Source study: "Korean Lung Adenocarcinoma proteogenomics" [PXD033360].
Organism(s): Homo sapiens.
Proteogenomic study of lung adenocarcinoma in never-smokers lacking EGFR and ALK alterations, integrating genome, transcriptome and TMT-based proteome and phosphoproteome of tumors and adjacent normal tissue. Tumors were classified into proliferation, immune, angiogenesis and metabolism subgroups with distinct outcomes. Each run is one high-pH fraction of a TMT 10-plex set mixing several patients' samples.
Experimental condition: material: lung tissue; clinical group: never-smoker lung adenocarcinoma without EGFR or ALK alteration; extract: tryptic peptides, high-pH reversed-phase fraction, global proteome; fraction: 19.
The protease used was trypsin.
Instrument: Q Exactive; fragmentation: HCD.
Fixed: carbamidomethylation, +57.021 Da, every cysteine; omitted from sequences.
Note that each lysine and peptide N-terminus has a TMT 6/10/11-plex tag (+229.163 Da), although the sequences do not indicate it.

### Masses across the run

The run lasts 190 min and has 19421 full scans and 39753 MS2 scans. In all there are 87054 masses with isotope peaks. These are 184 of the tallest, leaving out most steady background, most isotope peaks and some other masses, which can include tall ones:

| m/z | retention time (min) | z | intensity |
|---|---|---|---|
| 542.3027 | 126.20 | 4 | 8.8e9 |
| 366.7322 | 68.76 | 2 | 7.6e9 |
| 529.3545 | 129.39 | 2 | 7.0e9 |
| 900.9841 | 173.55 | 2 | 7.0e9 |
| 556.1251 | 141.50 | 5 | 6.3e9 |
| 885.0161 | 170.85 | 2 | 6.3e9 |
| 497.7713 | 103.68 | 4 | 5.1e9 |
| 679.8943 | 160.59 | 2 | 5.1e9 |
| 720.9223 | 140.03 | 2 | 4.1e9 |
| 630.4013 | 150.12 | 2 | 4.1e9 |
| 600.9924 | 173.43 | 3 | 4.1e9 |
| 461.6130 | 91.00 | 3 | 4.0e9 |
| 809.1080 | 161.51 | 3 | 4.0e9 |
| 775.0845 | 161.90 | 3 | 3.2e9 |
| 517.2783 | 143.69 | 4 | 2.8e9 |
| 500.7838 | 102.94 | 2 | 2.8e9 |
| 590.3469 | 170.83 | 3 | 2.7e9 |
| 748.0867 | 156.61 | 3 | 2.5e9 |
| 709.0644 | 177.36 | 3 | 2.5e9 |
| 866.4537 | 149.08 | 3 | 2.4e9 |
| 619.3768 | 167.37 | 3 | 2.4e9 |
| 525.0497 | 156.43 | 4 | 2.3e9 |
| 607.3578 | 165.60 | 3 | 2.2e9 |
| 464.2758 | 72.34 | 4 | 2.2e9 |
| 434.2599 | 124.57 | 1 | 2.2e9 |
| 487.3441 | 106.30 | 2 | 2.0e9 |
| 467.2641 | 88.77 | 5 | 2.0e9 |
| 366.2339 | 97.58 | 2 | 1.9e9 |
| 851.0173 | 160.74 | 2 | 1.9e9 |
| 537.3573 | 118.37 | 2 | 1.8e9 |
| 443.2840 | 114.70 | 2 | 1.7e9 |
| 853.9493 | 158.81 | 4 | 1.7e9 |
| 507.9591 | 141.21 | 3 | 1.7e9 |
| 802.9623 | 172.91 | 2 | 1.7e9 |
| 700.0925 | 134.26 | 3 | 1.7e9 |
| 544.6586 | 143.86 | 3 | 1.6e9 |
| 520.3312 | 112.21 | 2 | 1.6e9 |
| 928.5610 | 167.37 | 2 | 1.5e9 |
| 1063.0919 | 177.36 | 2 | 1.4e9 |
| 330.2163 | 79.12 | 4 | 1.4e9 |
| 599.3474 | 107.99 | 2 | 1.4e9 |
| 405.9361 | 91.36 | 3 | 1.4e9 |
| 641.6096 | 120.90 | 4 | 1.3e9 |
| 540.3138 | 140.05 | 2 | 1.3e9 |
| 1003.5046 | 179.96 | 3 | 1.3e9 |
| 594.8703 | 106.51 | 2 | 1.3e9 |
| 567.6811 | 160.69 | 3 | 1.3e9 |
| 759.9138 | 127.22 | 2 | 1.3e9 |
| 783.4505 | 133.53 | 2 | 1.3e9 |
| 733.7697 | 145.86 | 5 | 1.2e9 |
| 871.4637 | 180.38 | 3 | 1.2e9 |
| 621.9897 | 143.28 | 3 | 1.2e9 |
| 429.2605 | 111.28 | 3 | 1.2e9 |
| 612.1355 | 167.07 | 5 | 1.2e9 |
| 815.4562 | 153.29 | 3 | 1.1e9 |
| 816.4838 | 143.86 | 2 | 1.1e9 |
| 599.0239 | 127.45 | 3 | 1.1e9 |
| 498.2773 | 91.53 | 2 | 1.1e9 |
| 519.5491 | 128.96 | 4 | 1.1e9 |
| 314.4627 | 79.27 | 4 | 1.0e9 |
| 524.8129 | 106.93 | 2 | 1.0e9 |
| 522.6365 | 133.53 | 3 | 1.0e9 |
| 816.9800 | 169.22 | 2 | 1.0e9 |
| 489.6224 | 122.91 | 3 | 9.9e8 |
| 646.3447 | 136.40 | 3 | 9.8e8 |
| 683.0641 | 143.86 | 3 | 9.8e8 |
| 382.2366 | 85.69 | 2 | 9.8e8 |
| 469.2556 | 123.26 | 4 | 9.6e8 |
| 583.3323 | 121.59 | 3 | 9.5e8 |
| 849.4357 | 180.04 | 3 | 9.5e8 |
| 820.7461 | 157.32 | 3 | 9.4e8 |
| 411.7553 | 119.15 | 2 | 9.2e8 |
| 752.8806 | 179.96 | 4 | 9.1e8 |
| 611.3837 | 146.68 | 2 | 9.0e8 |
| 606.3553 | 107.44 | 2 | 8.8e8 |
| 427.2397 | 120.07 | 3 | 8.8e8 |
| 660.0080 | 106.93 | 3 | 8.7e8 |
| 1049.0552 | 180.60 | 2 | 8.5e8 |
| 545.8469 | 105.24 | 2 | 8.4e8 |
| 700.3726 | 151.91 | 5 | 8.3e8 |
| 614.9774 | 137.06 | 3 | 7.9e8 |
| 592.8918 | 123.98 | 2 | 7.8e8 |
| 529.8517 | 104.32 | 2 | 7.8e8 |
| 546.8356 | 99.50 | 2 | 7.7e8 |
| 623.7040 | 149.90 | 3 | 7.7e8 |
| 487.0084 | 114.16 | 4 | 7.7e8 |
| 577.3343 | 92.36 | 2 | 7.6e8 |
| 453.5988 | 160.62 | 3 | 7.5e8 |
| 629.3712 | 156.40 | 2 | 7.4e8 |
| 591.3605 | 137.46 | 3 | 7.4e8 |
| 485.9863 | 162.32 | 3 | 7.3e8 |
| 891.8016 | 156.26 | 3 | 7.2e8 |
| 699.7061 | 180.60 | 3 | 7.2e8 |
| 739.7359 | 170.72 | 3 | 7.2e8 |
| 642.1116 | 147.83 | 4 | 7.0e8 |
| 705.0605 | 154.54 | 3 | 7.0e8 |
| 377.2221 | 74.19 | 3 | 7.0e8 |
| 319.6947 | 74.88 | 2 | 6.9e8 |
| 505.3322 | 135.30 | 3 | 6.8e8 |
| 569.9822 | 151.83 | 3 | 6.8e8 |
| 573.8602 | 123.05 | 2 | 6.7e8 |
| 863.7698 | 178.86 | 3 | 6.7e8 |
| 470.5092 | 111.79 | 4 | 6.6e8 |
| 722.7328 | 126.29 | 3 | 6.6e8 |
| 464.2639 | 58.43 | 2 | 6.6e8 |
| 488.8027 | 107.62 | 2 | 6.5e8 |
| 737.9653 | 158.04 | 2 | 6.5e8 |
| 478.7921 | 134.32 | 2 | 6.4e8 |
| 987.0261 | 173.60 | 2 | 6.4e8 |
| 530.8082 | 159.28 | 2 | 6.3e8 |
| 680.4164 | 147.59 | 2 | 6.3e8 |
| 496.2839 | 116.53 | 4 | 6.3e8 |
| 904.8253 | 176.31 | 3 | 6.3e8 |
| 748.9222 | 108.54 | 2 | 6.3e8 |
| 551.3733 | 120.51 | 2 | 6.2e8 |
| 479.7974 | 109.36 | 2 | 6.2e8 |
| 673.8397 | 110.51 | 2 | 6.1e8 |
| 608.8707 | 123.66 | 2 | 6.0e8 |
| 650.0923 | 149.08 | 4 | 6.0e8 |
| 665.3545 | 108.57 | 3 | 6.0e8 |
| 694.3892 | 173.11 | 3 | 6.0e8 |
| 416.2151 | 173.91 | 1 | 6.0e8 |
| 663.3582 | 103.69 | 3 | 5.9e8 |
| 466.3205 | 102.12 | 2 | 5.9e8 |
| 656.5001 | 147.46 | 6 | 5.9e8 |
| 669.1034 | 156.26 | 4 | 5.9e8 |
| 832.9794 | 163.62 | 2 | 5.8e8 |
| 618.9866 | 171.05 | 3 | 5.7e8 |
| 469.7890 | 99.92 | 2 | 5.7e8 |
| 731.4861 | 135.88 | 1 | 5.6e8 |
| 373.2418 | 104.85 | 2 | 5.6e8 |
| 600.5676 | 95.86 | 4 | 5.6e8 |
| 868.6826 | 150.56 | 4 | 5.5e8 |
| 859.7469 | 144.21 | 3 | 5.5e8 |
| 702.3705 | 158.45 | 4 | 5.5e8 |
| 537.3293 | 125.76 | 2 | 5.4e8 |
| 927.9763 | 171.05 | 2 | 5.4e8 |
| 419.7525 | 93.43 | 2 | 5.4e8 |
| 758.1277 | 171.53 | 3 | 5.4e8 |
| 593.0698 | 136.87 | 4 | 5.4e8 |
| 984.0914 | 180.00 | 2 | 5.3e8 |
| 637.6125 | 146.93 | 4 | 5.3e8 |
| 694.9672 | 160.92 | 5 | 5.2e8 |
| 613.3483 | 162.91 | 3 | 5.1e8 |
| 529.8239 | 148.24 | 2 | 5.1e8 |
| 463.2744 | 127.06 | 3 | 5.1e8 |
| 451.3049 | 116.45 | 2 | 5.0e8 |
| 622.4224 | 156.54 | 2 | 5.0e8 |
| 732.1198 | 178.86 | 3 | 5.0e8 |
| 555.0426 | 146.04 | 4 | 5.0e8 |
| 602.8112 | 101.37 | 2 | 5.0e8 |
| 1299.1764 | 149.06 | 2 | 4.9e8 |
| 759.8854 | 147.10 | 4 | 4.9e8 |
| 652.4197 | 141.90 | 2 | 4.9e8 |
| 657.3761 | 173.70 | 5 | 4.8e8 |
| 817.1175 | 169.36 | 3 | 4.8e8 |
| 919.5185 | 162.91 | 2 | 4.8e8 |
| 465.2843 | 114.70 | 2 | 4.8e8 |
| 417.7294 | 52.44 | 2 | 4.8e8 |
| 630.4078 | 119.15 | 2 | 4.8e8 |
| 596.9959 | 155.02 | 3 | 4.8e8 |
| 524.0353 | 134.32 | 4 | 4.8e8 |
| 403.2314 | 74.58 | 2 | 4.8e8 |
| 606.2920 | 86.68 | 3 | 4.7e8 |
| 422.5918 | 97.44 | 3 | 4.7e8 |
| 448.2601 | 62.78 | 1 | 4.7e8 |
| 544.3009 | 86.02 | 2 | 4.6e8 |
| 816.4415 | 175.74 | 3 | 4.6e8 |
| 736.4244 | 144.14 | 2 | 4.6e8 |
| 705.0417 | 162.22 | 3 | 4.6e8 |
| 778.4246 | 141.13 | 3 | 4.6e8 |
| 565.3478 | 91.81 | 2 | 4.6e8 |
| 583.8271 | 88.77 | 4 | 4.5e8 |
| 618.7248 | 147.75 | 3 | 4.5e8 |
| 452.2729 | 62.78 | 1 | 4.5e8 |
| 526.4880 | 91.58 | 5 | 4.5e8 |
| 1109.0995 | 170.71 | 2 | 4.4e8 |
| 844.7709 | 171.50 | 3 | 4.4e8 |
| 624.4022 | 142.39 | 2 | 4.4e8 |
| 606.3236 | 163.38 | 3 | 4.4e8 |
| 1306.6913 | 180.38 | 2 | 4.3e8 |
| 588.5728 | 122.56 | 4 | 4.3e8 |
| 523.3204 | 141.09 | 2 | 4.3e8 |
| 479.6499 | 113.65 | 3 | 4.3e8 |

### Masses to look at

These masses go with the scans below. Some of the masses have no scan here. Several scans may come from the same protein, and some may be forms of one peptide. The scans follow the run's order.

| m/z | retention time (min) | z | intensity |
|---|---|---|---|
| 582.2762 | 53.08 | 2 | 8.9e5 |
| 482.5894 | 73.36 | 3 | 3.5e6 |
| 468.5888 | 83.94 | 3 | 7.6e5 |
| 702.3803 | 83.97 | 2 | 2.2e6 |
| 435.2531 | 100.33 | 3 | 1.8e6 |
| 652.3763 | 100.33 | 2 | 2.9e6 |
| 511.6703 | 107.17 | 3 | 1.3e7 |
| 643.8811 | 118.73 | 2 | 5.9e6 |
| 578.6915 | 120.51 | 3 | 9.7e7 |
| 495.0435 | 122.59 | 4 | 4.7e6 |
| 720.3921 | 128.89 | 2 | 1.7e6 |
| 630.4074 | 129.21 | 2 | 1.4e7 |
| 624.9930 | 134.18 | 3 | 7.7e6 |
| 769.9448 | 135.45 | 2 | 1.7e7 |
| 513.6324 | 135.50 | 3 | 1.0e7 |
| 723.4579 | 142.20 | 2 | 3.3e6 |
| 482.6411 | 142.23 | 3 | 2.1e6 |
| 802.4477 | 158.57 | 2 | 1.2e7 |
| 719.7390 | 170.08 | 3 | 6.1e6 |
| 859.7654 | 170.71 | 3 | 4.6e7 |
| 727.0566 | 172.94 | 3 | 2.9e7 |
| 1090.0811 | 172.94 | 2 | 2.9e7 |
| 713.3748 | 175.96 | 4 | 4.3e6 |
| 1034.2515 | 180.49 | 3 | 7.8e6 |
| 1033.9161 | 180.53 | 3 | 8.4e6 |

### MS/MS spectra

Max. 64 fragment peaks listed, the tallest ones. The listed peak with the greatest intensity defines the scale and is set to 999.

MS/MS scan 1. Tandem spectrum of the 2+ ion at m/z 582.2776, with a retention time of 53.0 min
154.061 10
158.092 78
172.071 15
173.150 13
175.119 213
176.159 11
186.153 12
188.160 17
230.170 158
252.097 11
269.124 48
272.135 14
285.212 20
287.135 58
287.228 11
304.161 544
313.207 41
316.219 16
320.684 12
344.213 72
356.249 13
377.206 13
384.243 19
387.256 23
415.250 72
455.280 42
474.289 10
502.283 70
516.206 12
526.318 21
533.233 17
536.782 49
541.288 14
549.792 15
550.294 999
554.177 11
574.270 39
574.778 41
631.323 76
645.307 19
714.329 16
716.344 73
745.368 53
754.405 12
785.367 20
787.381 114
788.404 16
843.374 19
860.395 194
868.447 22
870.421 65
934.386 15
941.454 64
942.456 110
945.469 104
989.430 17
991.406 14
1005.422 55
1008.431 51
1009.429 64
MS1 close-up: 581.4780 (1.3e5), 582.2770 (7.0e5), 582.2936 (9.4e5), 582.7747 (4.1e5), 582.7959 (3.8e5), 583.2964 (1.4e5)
Annotated peaks: y1-NH3 158.092; y1 175.119; whole tag 230.170; y2-NH3 287.135; y2 304.161; a1 316.219; b1 344.213; a2 387.256; b2 415.250; a3 474.289; b3 502.283; y4-NH3 516.206; y4 533.233; b4 631.323; b5 745.368; b6-NH3 843.374; b6 860.395; b7 989.430
Interpretation: NASENDER
P(correct): 0.99
Source protein: Activity-dependent neuroprotector homeobox protein (ADNP, Q9H2P0)

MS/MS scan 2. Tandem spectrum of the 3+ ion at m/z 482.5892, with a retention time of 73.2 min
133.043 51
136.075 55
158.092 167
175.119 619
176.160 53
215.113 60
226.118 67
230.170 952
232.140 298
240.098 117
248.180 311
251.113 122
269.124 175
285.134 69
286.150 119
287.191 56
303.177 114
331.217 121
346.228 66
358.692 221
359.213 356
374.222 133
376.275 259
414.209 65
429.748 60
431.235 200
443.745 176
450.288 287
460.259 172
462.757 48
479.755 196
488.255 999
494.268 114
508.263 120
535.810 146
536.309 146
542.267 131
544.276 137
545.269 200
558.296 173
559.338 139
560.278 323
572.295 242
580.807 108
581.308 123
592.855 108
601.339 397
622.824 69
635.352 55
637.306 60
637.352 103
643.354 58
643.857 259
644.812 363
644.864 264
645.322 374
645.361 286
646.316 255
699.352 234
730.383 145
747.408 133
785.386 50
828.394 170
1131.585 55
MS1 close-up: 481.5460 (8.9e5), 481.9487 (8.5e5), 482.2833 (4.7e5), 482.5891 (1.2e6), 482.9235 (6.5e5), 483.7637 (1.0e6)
Annotated peaks: y1-NH3 158.092; y1 175.119; whole tag 230.170; y2-NH3 286.150; y2 303.177; a1 331.217; y5++ 358.692; b1 359.213; y3-NH3 414.209; y3 431.235; b5++ 443.745; a2 460.259; y7++ 479.755; b2 488.255; b6++ 508.263; y4-H2O 542.267; y8++ 544.276; y4 560.278; b7++ 572.295; b3 601.339; y5-NH3 699.352; b4 730.383; y6-NH3 828.394
Interpretation: EELEREQQR
P(correct): 0.99
Source protein: Biogenesis of lysosome-related organelles complex 1 subunit 6 (BLOC1S6, Q9UL45)

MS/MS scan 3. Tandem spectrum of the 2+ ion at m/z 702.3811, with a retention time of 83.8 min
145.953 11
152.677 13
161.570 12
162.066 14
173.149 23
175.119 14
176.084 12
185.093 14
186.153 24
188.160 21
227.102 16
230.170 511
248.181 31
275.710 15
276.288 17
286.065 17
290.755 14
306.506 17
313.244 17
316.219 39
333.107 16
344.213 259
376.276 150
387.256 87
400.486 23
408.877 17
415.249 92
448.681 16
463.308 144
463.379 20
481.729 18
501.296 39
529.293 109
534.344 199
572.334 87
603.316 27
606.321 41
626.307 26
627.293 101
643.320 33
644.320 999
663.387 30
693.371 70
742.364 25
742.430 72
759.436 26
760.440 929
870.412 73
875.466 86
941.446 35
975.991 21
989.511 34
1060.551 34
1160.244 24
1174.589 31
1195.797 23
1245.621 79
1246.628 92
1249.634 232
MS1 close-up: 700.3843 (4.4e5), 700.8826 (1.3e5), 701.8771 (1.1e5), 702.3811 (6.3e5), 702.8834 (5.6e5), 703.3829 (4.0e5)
Annotated peaks: int PE 227.102; whole tag 230.170; a1 316.219; b1 344.213; y1 376.276; a2 387.256; b2 415.249; y2 463.308; a3 501.296; b3 529.293; y3 534.344; b4-H2O 626.307; b4-NH3 627.293; b4 644.320; y4 663.387; p-H2O++ 693.371; y5-H2O 742.430; y5 760.440; b6 870.412; y6 875.466; b7 941.446; y7 989.511; y8 1060.551
Interpretation: NANDPEASK
P(correct): 0.99
Source protein: Inorganic pyrophosphatase 2, mitochondrial (PPA2, Q9H2U2)

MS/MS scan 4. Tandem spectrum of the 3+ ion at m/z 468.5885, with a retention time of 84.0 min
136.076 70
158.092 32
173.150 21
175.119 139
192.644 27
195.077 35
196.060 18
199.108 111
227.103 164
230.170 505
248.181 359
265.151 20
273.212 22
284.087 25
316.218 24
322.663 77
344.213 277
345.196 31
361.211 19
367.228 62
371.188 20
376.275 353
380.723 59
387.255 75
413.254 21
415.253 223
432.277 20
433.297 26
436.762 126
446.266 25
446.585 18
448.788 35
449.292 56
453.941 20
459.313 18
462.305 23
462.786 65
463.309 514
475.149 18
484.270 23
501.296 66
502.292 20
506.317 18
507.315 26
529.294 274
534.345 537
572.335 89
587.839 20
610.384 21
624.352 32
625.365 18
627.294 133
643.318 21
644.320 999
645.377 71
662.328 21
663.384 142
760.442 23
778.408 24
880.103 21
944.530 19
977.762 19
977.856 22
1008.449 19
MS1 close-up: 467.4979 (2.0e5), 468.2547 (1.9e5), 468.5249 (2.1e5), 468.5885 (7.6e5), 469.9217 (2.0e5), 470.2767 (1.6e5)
The same neutral mass as scan 3, at another charge and at about the same time. Recurring here: scan 3's b2, b3, b4, y1, y2, y3, y4 and y5.
Annotated peaks: int PE-CO 199.108; int PE 227.103; whole tag 230.170; a1 316.218; b1 344.213; y1 376.275; y5++ 380.723; a2 387.255; b2 415.253; y2 463.309; a3 501.296; b3 529.294; y3 534.345; b4-NH3 627.294; b4 644.320; y4-H2O 645.377; y4 663.384; y5 760.442
Interpretation: NANDPEASK
P(correct): 0.99
Source protein: Inorganic pyrophosphatase 2, mitochondrial (PPA2, Q9H2U2)

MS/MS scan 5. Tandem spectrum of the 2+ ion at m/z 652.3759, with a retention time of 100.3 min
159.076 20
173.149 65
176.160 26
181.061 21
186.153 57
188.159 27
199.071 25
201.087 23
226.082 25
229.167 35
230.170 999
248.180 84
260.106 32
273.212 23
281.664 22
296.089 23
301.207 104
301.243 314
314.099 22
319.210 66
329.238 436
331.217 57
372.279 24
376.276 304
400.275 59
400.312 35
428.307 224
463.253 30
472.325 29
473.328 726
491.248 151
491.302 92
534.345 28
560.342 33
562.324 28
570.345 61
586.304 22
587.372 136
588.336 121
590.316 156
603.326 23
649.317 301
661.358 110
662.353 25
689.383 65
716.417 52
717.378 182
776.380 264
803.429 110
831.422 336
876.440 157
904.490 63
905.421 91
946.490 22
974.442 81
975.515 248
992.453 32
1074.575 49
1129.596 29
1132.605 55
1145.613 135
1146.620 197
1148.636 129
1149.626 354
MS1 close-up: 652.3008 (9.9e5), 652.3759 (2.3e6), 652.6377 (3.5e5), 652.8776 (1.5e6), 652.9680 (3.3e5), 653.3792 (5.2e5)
Annotated peaks: whole tag 230.170; int VC 260.106; a1 301.243; b1 329.238; y1 376.276; a2 400.312; b2 428.307; y2 473.328; a3 560.342; y3-NH3 570.345; y3 587.372; b3 588.336; a4 689.383; y4 716.417; b4 717.378; a5 803.429; b5 831.422; y5 876.440; y6 975.515
Interpretation: VVCENPK
P(correct): 0.99
Source protein: Protein THEMIS2 (THEMIS2, Q5TEJ8)

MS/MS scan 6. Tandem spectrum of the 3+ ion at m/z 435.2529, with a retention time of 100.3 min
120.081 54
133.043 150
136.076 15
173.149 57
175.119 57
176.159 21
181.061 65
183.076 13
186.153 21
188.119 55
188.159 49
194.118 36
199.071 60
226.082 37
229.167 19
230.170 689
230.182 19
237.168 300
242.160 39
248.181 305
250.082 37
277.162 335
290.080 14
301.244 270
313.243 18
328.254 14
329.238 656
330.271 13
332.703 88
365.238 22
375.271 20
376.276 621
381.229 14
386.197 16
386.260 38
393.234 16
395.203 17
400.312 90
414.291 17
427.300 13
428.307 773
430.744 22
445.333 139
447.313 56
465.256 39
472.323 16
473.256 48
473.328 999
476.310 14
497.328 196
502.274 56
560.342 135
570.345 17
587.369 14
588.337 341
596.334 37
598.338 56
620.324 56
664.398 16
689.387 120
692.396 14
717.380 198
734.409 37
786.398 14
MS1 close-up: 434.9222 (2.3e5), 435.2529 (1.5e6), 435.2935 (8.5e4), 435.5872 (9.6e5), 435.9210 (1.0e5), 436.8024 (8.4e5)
The same neutral mass as scan 5, at another charge and at about the same time. Recurring here: that scan's b1, b2, b3, b4, y1, y2 and y3.
Annotated peaks: immonium C(cam) 133.043; whole tag 230.170; y2++ 237.168; int CE 290.080; a1 301.244; b1 329.238; y1 376.276; a2 400.312; b2 428.307; y2 473.328; a3 560.342; y3-NH3 570.345; y3 587.369; b3 588.337; a4 689.387; b4 717.380
Interpretation: VVCENPK
P(correct): 0.95
Source protein: Protein THEMIS2 (THEMIS2, Q5TEJ8)

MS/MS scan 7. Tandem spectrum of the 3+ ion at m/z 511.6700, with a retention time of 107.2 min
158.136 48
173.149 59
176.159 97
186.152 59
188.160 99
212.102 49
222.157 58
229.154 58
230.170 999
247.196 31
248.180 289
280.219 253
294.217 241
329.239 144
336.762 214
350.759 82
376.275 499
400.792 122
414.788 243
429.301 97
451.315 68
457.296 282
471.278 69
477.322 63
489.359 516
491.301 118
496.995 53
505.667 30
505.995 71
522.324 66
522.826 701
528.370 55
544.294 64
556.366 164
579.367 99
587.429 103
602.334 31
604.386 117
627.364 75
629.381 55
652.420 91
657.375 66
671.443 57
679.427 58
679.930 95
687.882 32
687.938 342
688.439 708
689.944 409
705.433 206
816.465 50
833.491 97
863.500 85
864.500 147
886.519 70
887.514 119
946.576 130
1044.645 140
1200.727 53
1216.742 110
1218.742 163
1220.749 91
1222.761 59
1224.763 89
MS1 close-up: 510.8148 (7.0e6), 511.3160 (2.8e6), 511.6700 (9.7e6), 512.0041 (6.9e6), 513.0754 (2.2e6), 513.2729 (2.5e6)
Annotated peaks: whole tag 230.170; b1++ 294.217; b2++ 350.759; y1 376.275; b3++ 414.788; y2 489.359; p-H2O+++ 505.667; p-NH3+++ 505.995; b5++ 522.826; b6++ 579.367; b1 587.429; y3 604.386; y4 705.433; y5-NH3 816.465; y5 833.491; y6 946.576; b5 1044.645
Interpretation: KLQTDIK
P(correct): 0.99
Source protein: Protein mono-ADP-ribosyltransferase PARP4 (PARP4, Q9UKK3)

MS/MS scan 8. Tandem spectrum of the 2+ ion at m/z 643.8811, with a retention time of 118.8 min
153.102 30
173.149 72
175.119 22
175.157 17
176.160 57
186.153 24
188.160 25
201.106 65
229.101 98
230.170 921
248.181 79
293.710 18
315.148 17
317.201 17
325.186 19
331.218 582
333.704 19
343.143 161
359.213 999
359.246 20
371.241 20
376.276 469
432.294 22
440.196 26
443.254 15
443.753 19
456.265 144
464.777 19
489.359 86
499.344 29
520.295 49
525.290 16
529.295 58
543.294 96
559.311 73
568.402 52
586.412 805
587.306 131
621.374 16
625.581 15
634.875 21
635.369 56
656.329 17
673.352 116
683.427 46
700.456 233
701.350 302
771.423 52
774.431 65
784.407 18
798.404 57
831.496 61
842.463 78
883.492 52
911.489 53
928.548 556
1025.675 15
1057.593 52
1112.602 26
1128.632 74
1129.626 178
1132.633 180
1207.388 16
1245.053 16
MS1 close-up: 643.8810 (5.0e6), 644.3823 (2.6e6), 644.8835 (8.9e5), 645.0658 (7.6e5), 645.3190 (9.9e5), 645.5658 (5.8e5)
Annotated peaks: int PM-CO 201.106; int PM 229.101; whole tag 230.170; int NPI 325.186; a1 331.218; int PMN 343.143; b1 359.213; y1-NH3 359.246; y1 376.276; int PMNP 440.196; b2 456.265; y6++ 464.777; y2 489.359; a3 559.311; y3-H2O 568.402; y3 586.412; b3 587.306; p-H2O++ 634.875; p-NH3++ 635.369; a4 673.352; y4-NH3 683.427; y4 700.456; b4 701.350; b5 798.404; y5 831.496; a6 883.492; b6 911.489; y6 928.548
Interpretation: EPMNPIK
P(correct): 0.99
Source protein: Inorganic pyrophosphatase 2, mitochondrial (PPA2, Q9H2U2)

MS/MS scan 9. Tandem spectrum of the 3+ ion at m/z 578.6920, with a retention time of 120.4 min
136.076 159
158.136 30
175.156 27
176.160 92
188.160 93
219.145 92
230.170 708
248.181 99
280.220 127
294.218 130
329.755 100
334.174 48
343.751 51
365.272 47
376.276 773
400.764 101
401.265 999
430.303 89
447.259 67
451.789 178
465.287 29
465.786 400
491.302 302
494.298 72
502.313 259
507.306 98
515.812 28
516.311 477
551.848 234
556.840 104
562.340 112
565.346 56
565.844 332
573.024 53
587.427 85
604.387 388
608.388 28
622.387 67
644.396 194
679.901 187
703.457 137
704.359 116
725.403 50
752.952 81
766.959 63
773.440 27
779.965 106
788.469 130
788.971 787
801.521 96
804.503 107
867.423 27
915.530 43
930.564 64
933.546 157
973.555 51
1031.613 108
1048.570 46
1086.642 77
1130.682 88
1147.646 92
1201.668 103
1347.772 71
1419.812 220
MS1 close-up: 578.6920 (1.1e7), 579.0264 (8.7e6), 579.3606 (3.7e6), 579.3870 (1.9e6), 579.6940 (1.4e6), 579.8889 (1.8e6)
Annotated peaks: whole tag 230.170; b1++ 294.218; b2++ 343.751; y1 376.276; b3++ 401.265; b4++ 465.786; y2 491.302; b5-H2O++ 507.306; b5++ 516.311; b6-H2O++ 556.840; b6++ 565.844; b1 587.427; y3 604.387; b7++ 622.387; b8++ 679.901; y4 703.457; b3 801.521; y5 804.503; y6-H2O 915.530; b4 930.564; y6 933.546; b5 1031.613; y7 1048.570; b6 1130.682; y8 1147.646
Interpretation: KVDETVLDK
P(correct): 0.99
Source protein: Sulfotransferase 1C2 (SULT1C2, O00338)
Another precursor seems to contribute: VCSQYAAYGEK (3+, m/z 578.63): y3 562.340; b4 704.359; y4 725.403; b5 867.423

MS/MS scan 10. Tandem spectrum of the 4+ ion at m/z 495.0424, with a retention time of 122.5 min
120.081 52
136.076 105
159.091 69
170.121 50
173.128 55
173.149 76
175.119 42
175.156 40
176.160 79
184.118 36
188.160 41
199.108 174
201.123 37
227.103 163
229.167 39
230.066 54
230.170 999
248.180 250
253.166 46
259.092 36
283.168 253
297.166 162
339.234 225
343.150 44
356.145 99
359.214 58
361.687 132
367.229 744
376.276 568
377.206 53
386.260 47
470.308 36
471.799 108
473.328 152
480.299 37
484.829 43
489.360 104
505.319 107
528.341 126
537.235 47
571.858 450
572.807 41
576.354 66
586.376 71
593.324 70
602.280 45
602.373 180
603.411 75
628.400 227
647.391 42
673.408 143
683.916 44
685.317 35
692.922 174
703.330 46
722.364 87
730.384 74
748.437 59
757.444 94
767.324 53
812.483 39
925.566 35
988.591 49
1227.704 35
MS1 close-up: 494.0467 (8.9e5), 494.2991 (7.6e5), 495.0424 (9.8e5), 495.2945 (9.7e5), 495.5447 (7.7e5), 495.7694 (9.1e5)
Annotated peaks: int LS-CO 173.128; b1++ 184.118; int PE-CO 199.108; int LS 201.123; int PE 227.103; whole tag 230.170; y2++ 253.166; int EE 259.092; b3++ 297.166; a1 339.234; int PEE 356.145; b4++ 361.687; b1 367.229; y1 376.276; int SLLR 470.308; y6++ 471.799; y2 505.319; y7++ 528.341; y8++ 571.858; b3 593.324; y3 602.373; y9++ 628.400; y4 673.408; y10-H2O++ 683.916; y10++ 692.922; b4 722.364; y11-H2O++ 748.437; y11++ 757.444; y5-NH3 812.483; y6-NH3 925.566
Interpretation: HPEELSLLRAPEK
P(correct): 0.99
Source protein: Fermitin family homolog 3 (FERMT3, Q86UX7)

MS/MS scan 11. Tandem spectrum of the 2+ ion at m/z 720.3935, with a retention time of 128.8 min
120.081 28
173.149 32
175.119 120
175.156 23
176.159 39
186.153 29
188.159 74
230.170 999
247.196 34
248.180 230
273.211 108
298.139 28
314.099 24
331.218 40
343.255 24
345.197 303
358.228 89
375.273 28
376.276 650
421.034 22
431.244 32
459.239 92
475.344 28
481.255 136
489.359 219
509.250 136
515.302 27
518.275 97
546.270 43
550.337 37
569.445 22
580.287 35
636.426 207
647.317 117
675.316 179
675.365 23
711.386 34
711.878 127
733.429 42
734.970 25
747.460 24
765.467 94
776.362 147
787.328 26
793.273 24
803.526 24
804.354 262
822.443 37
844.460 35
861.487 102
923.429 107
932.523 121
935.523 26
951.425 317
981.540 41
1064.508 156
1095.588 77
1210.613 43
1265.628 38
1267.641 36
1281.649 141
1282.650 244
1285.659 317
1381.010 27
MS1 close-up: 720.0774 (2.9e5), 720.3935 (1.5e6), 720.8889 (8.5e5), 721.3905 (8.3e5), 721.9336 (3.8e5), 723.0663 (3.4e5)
Annotated peaks: immonium F 120.081; whole tag 230.170; b1 345.197; y1 376.276; a2 431.244; b2 459.239; y2 489.359; a3 518.275; b3 546.270; y3 636.426; a4 647.317; b4 675.316; p-H2O++ 711.386; p-NH3++ 711.878; y4-H2O 747.460; y4 765.467; a5 776.362; b5-NH3 787.328; b5 804.354; a6 923.429; b6 951.425; y6 981.540; b7 1064.508; y7 1095.588
Interpretation: DNSEEFLK
P(correct): 0.99
Source protein: Ataxin-2 (ATXN2, Q99700)

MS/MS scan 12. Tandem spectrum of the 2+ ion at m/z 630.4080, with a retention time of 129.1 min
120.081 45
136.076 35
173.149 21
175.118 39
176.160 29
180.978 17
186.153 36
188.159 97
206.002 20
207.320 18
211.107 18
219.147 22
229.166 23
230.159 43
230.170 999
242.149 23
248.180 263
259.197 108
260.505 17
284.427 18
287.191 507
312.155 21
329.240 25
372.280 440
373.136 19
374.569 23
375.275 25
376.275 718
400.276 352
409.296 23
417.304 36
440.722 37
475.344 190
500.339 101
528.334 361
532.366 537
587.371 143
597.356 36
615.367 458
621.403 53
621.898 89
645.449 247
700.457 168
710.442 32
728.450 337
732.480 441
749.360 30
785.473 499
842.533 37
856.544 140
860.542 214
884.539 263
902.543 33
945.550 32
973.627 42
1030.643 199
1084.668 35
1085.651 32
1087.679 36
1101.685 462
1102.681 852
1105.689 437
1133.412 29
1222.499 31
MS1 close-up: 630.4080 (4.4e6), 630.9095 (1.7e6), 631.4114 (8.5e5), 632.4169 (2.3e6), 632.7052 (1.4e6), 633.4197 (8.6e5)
Annotated peaks: whole tag 230.170; int IQ 242.149; a1 259.197; b1 287.191; a2 372.280; y1 376.275; b2 400.276; y2 475.344; a3 500.339; b3 528.334; y3 532.366; a4 587.371; b4-H2O 597.356; b4 615.367; p-H2O++ 621.403; p-NH3++ 621.898; y4 645.449; a5 700.457; b5-H2O 710.442; b5 728.450; y5 732.480; b6 785.473; y6-H2O 842.533; a7 856.544; y6 860.542; b7 884.539; y7 973.627
Interpretation: GIQSLGVK
P(correct): 0.99
Source protein: Protein mono-ADP-ribosyltransferase PARP4 (PARP4, Q9UKK3)

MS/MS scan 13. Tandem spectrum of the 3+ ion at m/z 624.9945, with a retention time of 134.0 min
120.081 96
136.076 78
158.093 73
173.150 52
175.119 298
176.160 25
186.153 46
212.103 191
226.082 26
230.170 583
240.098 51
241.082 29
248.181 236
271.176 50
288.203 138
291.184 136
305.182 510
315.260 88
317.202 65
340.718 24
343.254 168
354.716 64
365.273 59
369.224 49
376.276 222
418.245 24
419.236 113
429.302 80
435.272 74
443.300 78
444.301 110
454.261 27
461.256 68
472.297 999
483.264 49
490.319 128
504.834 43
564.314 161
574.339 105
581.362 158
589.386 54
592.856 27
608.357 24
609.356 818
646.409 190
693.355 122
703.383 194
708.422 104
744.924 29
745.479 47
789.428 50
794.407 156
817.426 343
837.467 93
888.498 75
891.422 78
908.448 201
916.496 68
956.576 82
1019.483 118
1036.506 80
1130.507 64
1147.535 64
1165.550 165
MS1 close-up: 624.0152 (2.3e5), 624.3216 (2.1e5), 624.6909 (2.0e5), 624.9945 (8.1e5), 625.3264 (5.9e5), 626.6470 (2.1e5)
Annotated peaks: immonium F 120.081; y1-NH3 158.093; y1 175.119; whole tag 230.170; y2-NH3 271.176; y2 288.203; b3++ 305.182; a1 315.260; b1 343.254; b4++ 354.716; y3-NH3 418.245; b5++ 419.236; y3 435.272; a2 444.301; b2 472.297; b6++ 483.264; y4 564.314; a3 581.362; b3 609.356; y5 693.355; b4 708.422; y6 794.407; b5 837.467; y7-NH3 891.422; y7 908.448; y8-NH3 1019.483; y8 1036.506; y9-H2O 1147.535; y9 1165.550
Interpretation: IEHVEQNTEEFLR
P(correct): 0.99
Source protein: Protein mono-ADP-ribosyltransferase PARP4 (PARP4, Q9UKK3)

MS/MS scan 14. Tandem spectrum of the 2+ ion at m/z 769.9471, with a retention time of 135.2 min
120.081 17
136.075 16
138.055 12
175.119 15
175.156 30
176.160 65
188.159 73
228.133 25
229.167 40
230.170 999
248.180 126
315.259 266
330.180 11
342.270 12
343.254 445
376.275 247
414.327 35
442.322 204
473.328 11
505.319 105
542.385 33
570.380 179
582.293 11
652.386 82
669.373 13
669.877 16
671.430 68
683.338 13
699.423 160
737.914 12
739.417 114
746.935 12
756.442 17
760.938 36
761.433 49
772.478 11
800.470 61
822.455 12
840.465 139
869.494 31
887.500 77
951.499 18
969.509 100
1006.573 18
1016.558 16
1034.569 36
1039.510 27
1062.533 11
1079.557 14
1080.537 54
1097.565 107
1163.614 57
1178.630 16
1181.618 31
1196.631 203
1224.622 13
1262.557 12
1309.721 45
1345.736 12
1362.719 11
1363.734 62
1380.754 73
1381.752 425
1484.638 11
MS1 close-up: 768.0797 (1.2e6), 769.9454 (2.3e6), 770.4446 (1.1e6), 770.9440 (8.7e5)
Annotated peaks: immonium F 120.081; int VQ 228.133; whole tag 230.170; a1 315.259; b1 343.254; y1 376.275; a2 414.327; b2 442.322; y2 505.319; a3 542.385; b3 570.380; y3 652.386; a4 671.430; b4 699.423; y4 739.417; p-H2O++ 760.938; p-NH3++ 761.433; a5 772.478; b5 800.470; y5-H2O 822.455; y5 840.465; b6-H2O 869.494; b6 887.500; y6-H2O 951.499; y6 969.509; a7 1006.573; b7-H2O 1016.558; b7 1034.569; y7-H2O 1079.557; y7-NH3 1080.537; y7 1097.565; b8 1163.614; y8-H2O 1178.630; y8 1196.631
Interpretation: IVQETSFEK
P(correct): 0.99
Source protein: Sulfotransferase 1C2 (SULT1C2, O00338)

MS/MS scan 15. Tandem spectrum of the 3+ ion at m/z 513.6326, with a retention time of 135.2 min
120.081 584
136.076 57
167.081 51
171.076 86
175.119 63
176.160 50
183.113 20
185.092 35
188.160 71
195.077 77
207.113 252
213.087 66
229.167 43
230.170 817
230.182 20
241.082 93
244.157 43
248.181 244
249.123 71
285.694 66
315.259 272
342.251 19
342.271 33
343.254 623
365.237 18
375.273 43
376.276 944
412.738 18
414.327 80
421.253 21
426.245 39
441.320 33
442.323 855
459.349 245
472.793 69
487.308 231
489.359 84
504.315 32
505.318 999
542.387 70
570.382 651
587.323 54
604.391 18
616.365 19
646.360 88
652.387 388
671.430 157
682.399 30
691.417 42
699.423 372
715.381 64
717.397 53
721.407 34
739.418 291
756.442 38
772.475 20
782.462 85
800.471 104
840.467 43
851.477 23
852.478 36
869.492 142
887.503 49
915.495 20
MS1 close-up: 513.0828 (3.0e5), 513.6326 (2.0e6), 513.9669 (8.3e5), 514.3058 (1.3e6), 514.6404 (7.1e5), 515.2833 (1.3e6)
Same neutral mass as scan 14, at another charge and at about the same time. Recurring here: that scan's b4, b5, b6, y1, y2, y3, y4 and y5.
Annotated peaks: immonium F 120.081; whole tag 230.170; y2-H2O++ 244.157; a1 315.259; b1 343.254; y1 376.276; a2 414.327; b2 442.323; y2-H2O 487.308; y2 505.318; a3 542.387; b3 570.382; y3 652.387; a4 671.430; b4-NH3 682.399; b4 699.423; y4-H2O 721.407; y4 739.418; a5 772.475; b5-H2O 782.462; b5 800.471; y5 840.467; b6-H2O 869.492; b6 887.503
Interpretation: IVQETSFEK
P(correct): 0.99
Source protein: Sulfotransferase 1C2 (SULT1C2, O00338)

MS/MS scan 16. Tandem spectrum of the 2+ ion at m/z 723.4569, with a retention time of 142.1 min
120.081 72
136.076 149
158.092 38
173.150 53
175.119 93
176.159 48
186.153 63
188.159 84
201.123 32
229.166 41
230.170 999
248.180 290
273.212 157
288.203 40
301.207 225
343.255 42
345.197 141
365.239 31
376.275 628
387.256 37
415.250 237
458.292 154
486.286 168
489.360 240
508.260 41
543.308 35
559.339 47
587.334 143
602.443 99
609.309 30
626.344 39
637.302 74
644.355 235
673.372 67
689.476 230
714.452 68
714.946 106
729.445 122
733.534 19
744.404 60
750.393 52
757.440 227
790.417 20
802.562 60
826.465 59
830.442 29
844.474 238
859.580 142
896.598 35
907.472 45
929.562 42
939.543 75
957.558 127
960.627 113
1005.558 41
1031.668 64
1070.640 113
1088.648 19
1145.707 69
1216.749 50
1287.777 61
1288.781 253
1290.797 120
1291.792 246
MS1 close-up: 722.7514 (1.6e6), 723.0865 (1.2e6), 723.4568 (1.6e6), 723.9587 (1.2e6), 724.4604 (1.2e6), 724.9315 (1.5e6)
Annotated peaks: int IS 201.123; whole tag 230.170; a1 273.212; b1 301.207; y1 376.275; a2 387.256; b2 415.250; a3 458.292; b3 486.286; y2 489.360; a4 559.339; b4 587.334; y3 602.443; b5-H2O 626.344; b5 644.355; y4 689.476; p-H2O++ 714.452; p-NH3++ 714.946; a6 729.445; b6 757.440; y5 802.562; b7-H2O 826.465; b7 844.474; y6 859.580; a8 929.562; b8-H2O 939.543; b8 957.558; y7 960.627; y8 1031.668; b9 1070.640; y9 1145.707
Interpretation: ANATGISLIK
P(correct): 0.99
Source protein: Glycerol-3-phosphate dehydrogenase [NAD(+)], cytoplasmic (GPD1, P21695)
Another precursor seems to contribute: DISQAYYTVYKK (3+, m/z 722.75): b4 673.372; y2 733.534; b5 744.404; y3 896.598; b6 907.472

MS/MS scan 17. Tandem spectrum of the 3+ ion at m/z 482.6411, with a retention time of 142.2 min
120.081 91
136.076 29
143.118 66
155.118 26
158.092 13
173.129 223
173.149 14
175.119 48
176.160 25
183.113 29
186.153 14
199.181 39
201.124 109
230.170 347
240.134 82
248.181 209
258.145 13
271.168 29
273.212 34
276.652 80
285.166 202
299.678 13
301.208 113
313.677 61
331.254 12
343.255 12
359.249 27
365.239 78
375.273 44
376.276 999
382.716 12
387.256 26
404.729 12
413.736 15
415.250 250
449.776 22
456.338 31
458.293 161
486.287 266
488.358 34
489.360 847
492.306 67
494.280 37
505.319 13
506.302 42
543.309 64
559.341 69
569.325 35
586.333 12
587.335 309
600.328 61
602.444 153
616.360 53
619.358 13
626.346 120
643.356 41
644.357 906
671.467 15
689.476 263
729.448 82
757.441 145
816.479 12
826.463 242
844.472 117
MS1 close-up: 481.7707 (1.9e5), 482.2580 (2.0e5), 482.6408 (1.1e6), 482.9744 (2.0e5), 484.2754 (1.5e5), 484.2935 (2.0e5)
The same neutral mass as scan 16, at another charge and at about the same time. Recurring here: scan 16's b4, b5, b6, b7, y1, y2, y3 and y4.
Annotated peaks: int IS-CO 173.129; int IS-H2O 183.113; int IS 201.124; whole tag 230.170; int GIS-H2O 240.134; int GIS 258.145; a1 273.212; b1 301.208; y1-NH3 359.249; y1 376.276; a2 387.256; b2 415.250; a3 458.293; b3 486.287; y2 489.360; a4 559.341; b4-H2O 569.325; b4 587.335; y3 602.444; a5 616.360; b5-H2O 626.346; b5 644.357; y4-H2O 671.467; y4 689.476; a6 729.448; b6 757.441; a7 816.479; b7-H2O 826.463; b7 844.472
Interpretation: ANATGISLIK
P(correct): 0.99
Source protein: Glycerol-3-phosphate dehydrogenase [NAD(+)], cytoplasmic (GPD1, P21695)

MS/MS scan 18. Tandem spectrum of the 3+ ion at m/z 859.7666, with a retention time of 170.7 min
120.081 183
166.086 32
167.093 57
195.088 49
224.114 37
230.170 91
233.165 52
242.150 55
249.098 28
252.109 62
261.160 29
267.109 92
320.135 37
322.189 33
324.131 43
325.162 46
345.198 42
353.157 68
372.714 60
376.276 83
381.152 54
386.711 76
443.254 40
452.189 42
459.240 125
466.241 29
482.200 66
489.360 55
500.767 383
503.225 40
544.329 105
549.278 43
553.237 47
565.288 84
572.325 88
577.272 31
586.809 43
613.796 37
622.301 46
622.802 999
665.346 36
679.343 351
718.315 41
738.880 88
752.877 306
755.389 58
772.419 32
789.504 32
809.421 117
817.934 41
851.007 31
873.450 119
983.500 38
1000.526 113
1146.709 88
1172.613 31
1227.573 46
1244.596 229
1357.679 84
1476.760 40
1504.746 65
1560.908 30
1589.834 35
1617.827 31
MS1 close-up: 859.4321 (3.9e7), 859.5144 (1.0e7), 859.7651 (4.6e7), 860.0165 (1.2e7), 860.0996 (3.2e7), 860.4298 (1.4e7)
Annotated peaks: immonium F 120.081; y1 166.086; int GH-CO 167.093; int GH 195.088; whole tag 230.170; int LF-CO 233.165; int LQ 242.150; int HE-H2O 249.098; int GGH 252.109; int LF 261.160; int HE 267.109; b4++ 322.189; int GHE 324.131; int TGGH 353.157; int GGHE 381.152; b5++ 386.711; b6++ 443.254; b7++ 500.767; y4 503.225; b8++ 565.288; b9-H2O++ 613.796; b9++ 622.802; b10++ 679.343; y7 718.315; b11++ 752.877; b5-NH3 755.389; b5 772.419; b12++ 809.421; b13++ 873.450; b7-NH3 983.500; b7 1000.526; b9-NH3 1227.573; b9 1244.596; b10 1357.679; a11 1476.760; b11 1504.746; a12 1589.834; b12 1617.827
Interpretation: ARGEELDEDLFLQLTGGHEAF isolated at M+1
P(correct): 0.99
Source protein: Fermitin family homolog 3 (FERMT3, Q86UX7)

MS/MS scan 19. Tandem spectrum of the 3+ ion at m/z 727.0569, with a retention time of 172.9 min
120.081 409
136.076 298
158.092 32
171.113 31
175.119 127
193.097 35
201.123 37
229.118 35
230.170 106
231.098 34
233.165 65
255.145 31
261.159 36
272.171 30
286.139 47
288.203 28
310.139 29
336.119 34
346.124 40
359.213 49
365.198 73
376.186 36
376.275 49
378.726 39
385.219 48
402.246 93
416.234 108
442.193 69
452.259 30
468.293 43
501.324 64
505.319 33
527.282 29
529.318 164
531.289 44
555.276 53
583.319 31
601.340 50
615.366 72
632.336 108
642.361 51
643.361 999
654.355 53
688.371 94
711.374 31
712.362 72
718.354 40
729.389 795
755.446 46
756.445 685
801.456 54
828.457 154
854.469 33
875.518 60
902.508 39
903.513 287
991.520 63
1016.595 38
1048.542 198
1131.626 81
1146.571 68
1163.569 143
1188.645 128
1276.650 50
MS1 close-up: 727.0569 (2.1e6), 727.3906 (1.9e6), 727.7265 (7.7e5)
Annotated peaks: immonium F 120.081; immonium Y 136.076; y1-NH3 158.092; int GI 171.113; y1 175.119; int LD-CO 201.123; int LD 229.118; whole tag 230.170; int TE 231.098; int IF-CO 233.165; int IF 261.159; int LDG 286.139; y2 288.203; int DGY 336.119; b1 359.213; y6++ 365.198; int FLD 376.186; y3-NH3 385.219; y3 402.246; b2 416.234; int PTEN 442.193; a3 501.324; b3 529.318; y4 531.289; int PTENL 555.276; a4 615.366; y5 632.336; b4 643.361; y6-H2O 711.374; y12++ 712.362; y6 729.389; b5 756.445; y7 828.457; a6 875.518; b6 903.513; y8 991.520; b7 1016.595; y9 1048.542; b8 1131.626; y10 1163.569; b9 1188.645; y11 1276.650
Interpretation: EGINIFLDGYVPTENLR
P(correct): 0.99
Source protein: ATP-binding cassette sub-family E member 1 (ABCE1, P61221)

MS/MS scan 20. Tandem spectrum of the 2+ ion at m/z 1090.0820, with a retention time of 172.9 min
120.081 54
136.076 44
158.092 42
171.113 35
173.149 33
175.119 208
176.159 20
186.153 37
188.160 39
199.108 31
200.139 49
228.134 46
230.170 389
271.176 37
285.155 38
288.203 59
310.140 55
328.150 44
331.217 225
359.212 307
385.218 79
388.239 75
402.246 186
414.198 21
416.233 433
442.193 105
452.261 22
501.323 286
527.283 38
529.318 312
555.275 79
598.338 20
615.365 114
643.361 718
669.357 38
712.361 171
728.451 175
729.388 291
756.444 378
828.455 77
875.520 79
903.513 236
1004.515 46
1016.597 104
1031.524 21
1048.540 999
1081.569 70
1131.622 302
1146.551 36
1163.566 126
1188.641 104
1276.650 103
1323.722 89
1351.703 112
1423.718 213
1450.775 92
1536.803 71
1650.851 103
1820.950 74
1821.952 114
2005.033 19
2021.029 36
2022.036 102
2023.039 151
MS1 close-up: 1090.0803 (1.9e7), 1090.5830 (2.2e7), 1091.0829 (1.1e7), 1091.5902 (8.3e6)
Same neutral mass as scan 19, at another charge and at about the same time. Recurring here: scan 19's y2, y3, y6, y7, y9, y10, y11 and y12++.
Annotated peaks: immonium F 120.081; immonium Y 136.076; y1-NH3 158.092; int GI 171.113; y1 175.119; int PT 199.108; int IN-CO 200.139; int IN 228.134; whole tag 230.170; y2-NH3 271.176; int GIN 285.155; y2 288.203; int PTE-H2O 310.140; int PTE 328.150; a1 331.217; b1 359.212; y3-NH3 385.218; a2 388.239; y3 402.246; b2 416.233; int PTEN 442.193; a3 501.323; b3 529.318; int PTENL 555.275; a4 615.365; b4 643.361; y12++ 712.361; a5 728.451; y6 729.388; b5 756.444; y7 828.455; a6 875.520; b6 903.513; b7 1016.597; y9 1048.540; p-NH3++ 1081.569; b8 1131.622; y10-NH3 1146.551; y10 1163.566; b9 1188.641; y11 1276.650; b10 1351.703; y12 1423.718; b11 1450.775; y13 1536.803; y14 1650.851; y16 1820.950; y16 M+1 1821.952; b16 2005.033
Interpretation: EGINIFLDGYVPTENLR
P(correct): 0.99
Source protein: ATP-binding cassette sub-family E member 1 (ABCE1, P61221)

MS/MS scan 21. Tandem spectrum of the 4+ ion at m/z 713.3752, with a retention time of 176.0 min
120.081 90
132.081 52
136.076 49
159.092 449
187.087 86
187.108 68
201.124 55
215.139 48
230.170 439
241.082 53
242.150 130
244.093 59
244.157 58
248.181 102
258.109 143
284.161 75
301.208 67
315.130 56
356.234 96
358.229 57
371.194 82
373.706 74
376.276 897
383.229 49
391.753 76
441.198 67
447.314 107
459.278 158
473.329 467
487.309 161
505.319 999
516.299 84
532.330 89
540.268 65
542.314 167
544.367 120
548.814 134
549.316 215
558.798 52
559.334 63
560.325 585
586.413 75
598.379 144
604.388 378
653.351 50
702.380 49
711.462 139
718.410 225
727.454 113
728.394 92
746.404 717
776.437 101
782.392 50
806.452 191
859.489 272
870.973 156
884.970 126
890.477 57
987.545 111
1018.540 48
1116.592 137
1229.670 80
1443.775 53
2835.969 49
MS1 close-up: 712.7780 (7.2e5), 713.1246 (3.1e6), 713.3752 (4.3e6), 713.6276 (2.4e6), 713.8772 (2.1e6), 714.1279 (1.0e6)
Annotated peaks: immonium W 159.092; whole tag 230.170; int IQ 242.150; y2-H2O++ 244.157; int QE 258.109; b1 301.208; b2 358.229; int IQE 371.194; y1 376.276; b3 459.278; y2-H2O 487.309; y2 505.319; a4 532.330; b4-H2O 542.314; b4 560.325; y3 604.388; a5 718.410; b5-H2O 728.394; b5 746.404; y5 776.437; b6 859.489; y6 890.477; b7 987.545; y7 1018.540; b8 1116.592; b9 1229.670; b11 1443.775
Interpretation: AGTTWIQEIVDM(ox)IEQNGDVEK
P(correct): 0.90
Source protein: Sulfotransferase 1C2 (SULT1C2, O00338)

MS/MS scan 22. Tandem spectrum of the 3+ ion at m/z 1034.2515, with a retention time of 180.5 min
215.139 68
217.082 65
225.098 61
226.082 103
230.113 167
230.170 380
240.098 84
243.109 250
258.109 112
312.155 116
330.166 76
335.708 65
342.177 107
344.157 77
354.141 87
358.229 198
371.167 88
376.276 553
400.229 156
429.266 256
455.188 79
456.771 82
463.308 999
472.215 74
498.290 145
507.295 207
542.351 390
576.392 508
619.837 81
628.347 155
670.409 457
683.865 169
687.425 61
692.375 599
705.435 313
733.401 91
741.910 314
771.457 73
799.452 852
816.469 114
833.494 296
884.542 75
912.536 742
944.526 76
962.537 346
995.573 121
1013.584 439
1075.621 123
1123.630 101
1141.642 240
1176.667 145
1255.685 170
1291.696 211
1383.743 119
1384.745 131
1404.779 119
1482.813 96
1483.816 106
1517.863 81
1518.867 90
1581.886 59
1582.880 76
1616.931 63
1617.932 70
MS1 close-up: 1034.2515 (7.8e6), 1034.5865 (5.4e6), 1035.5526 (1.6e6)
Annotated peaks: int LT 215.139; int DT 217.082; int TQ 230.113; whole tag 230.170; int QE-H2O 240.098; int QN 243.109; int QE 258.109; int LDT-H2O 312.155; int LDT 330.166; int NQV 342.177; int TQN 344.157; b1 358.229; int QNQ 371.167; y1 376.276; b2 429.266; y2 463.308; int TQNQ 472.215; b3 542.351; y3 576.392; b4 670.409; y4-H2O 687.425; y4 705.435; a5 771.457; b5 799.452; y5-NH3 816.469; y5 833.494; a6 884.542; b6 912.536; y6-H2O 944.526; y6 962.537; b7-H2O 995.573; b7 1013.584; y7 1075.621; b8-H2O 1123.630; b8 1141.642; y8 1176.667; b9 1255.685; y9 1291.696; b10 1383.743; b10 M+1 1384.745; y10 1404.779; b11 1482.813; b11 M+1 1483.816; y11 1517.863; y11 M+1 1518.867; b12 1581.886; b12 M+1 1582.880; y12 1616.931; y12 M+1 1617.932
Interpretation: QALQELTQNQVVLLDTLEQEISK isolated at M+2
P(correct): 0.99
Source protein: Biogenesis of lysosome-related organelles complex 1 subunit 6 (BLOC1S6, Q9UL45)

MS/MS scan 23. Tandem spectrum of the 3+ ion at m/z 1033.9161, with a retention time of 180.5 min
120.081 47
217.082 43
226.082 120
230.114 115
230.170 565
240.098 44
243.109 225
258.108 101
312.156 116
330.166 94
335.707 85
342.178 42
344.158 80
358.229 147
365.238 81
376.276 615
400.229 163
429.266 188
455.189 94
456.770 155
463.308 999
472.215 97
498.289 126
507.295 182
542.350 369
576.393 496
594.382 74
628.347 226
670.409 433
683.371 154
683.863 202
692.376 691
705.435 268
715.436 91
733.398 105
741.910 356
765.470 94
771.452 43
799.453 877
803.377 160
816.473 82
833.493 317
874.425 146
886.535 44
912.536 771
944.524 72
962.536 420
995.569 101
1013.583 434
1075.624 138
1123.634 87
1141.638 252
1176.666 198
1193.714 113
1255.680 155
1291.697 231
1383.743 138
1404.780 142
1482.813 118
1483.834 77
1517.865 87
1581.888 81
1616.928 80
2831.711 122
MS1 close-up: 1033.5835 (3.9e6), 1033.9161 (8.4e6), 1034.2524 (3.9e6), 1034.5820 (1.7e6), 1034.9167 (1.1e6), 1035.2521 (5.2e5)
Annotated peaks: int DT 217.082; int TQ 230.114; whole tag 230.170; int QE-H2O 240.098; int QN 243.109; int QE 258.108; int LDT-H2O 312.156; int LDT 330.166; int NQV 342.178; int TQN 344.158; b1 358.229; y1 376.276; b2 429.266; y2 463.308; int TQNQ 472.215; b3 542.350; y3 576.393; b4 670.409; y4 705.435; a5 771.452; b5 799.453; y5-NH3 816.473; y5 833.493; b6 912.536; y6-H2O 944.524; y6 962.536; b7-H2O 995.569; b7 1013.583; y7 1075.624; b8-H2O 1123.634; b8 1141.638; y8 1176.666; b9 1255.680; y9 1291.697; b10 1383.743; y10 1404.780; b11 1482.813; y11 1517.865; b12 1581.888; y12 1616.928
Interpretation: QALQELTQNQVVLLDTLEQEISK isolated at M+1
P(correct): 0.99
Source protein: Biogenesis of lysosome-related organelles complex 1 subunit 6 (BLOC1S6, Q9UL45)

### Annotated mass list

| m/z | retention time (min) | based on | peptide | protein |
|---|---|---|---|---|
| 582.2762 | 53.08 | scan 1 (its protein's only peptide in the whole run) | NASENDER | ADNP (rests on one peptide) |
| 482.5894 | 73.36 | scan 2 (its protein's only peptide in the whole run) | EELEREQQR | BLOC1S6 (rests on one peptide) |
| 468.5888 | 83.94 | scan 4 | NANDPEASK | PPA2 |
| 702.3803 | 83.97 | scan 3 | NANDPEASK | PPA2 |
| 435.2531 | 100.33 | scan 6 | VVCENPK | THEMIS2 |
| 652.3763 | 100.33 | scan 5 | VVCENPK | THEMIS2 |
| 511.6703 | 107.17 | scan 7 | KLQTDIK | PARP4 |
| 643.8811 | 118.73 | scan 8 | EPMNPIK | PPA2 |
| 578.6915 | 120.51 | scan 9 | KVDETVLDK | SULT1C2 |
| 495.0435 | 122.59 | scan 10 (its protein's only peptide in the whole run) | HPEELSLLRAPEK | FERMT3 (rests on one peptide) |
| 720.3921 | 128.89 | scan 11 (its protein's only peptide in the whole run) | DNSEEFLK | ATXN2 (rests on one peptide) |
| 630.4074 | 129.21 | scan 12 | GIQSLGVK | PARP4 |
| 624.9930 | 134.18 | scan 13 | IEHVEQNTEEFLR | PARP4 |
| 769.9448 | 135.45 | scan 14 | IVQETSFEK | SULT1C2 |
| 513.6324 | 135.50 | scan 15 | IVQETSFEK | SULT1C2 |
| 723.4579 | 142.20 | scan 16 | ANATGISLIK | GPD1 |
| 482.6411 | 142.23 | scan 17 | ANATGISLIK | GPD1 |
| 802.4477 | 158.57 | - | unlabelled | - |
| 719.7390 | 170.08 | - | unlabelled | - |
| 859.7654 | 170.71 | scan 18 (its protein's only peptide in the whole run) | ARGEELDEDLFLQLTGGHEAF isolated at M+1 | FERMT3 (rests on one peptide) |
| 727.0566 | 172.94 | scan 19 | EGINIFLDGYVPTENLR | ABCE1 |
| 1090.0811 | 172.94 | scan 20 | EGINIFLDGYVPTENLR | ABCE1 |
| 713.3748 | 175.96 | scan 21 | AGTTWIQEIVDM(ox)IEQNGDVEK | SULT1C2 |
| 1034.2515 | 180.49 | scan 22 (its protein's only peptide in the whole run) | QALQELTQNQVVLLDTLEQEISK isolated at M+2 | BLOC1S6 (rests on one peptide) |
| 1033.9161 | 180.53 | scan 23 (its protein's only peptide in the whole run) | QALQELTQNQVVLLDTLEQEISK isolated at M+1 | BLOC1S6 (rests on one peptide) |

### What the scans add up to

- Scans 2, 22 and 23: 2 peptides of Biogenesis of lysosome-related organelles complex 1 subunit 6 (BLOC1S6, Q9UL45). These scans cover residues 69-91 and 146-154 of its 172 residues.
- Scans 3, 4 and 8: 2 peptides of Inorganic pyrophosphatase 2, mitochondrial (PPA2, Q9H2U2). These scans cover residues 112-118 and 208-216 of its 334 residues.
- Scans 7, 12 and 13: 3 peptides of Protein mono-ADP-ribosyltransferase PARP4 (PARP4, Q9UKK3). These scans cover residues 25-31, 382-394 and 1611-1618 of its 1724 residues.
- Scans 9, 14, 15 and 21: 3 peptides of Sulfotransferase 1C2 (SULT1C2, O00338). These scans cover residues 50-70 and 215-232 of its 296 residues.
- Scans 10 and 18: 2 peptides of Fermitin family homolog 3 (FERMT3, Q86UX7). These scans cover residues 135-147 and 647-667 of its 667 residues.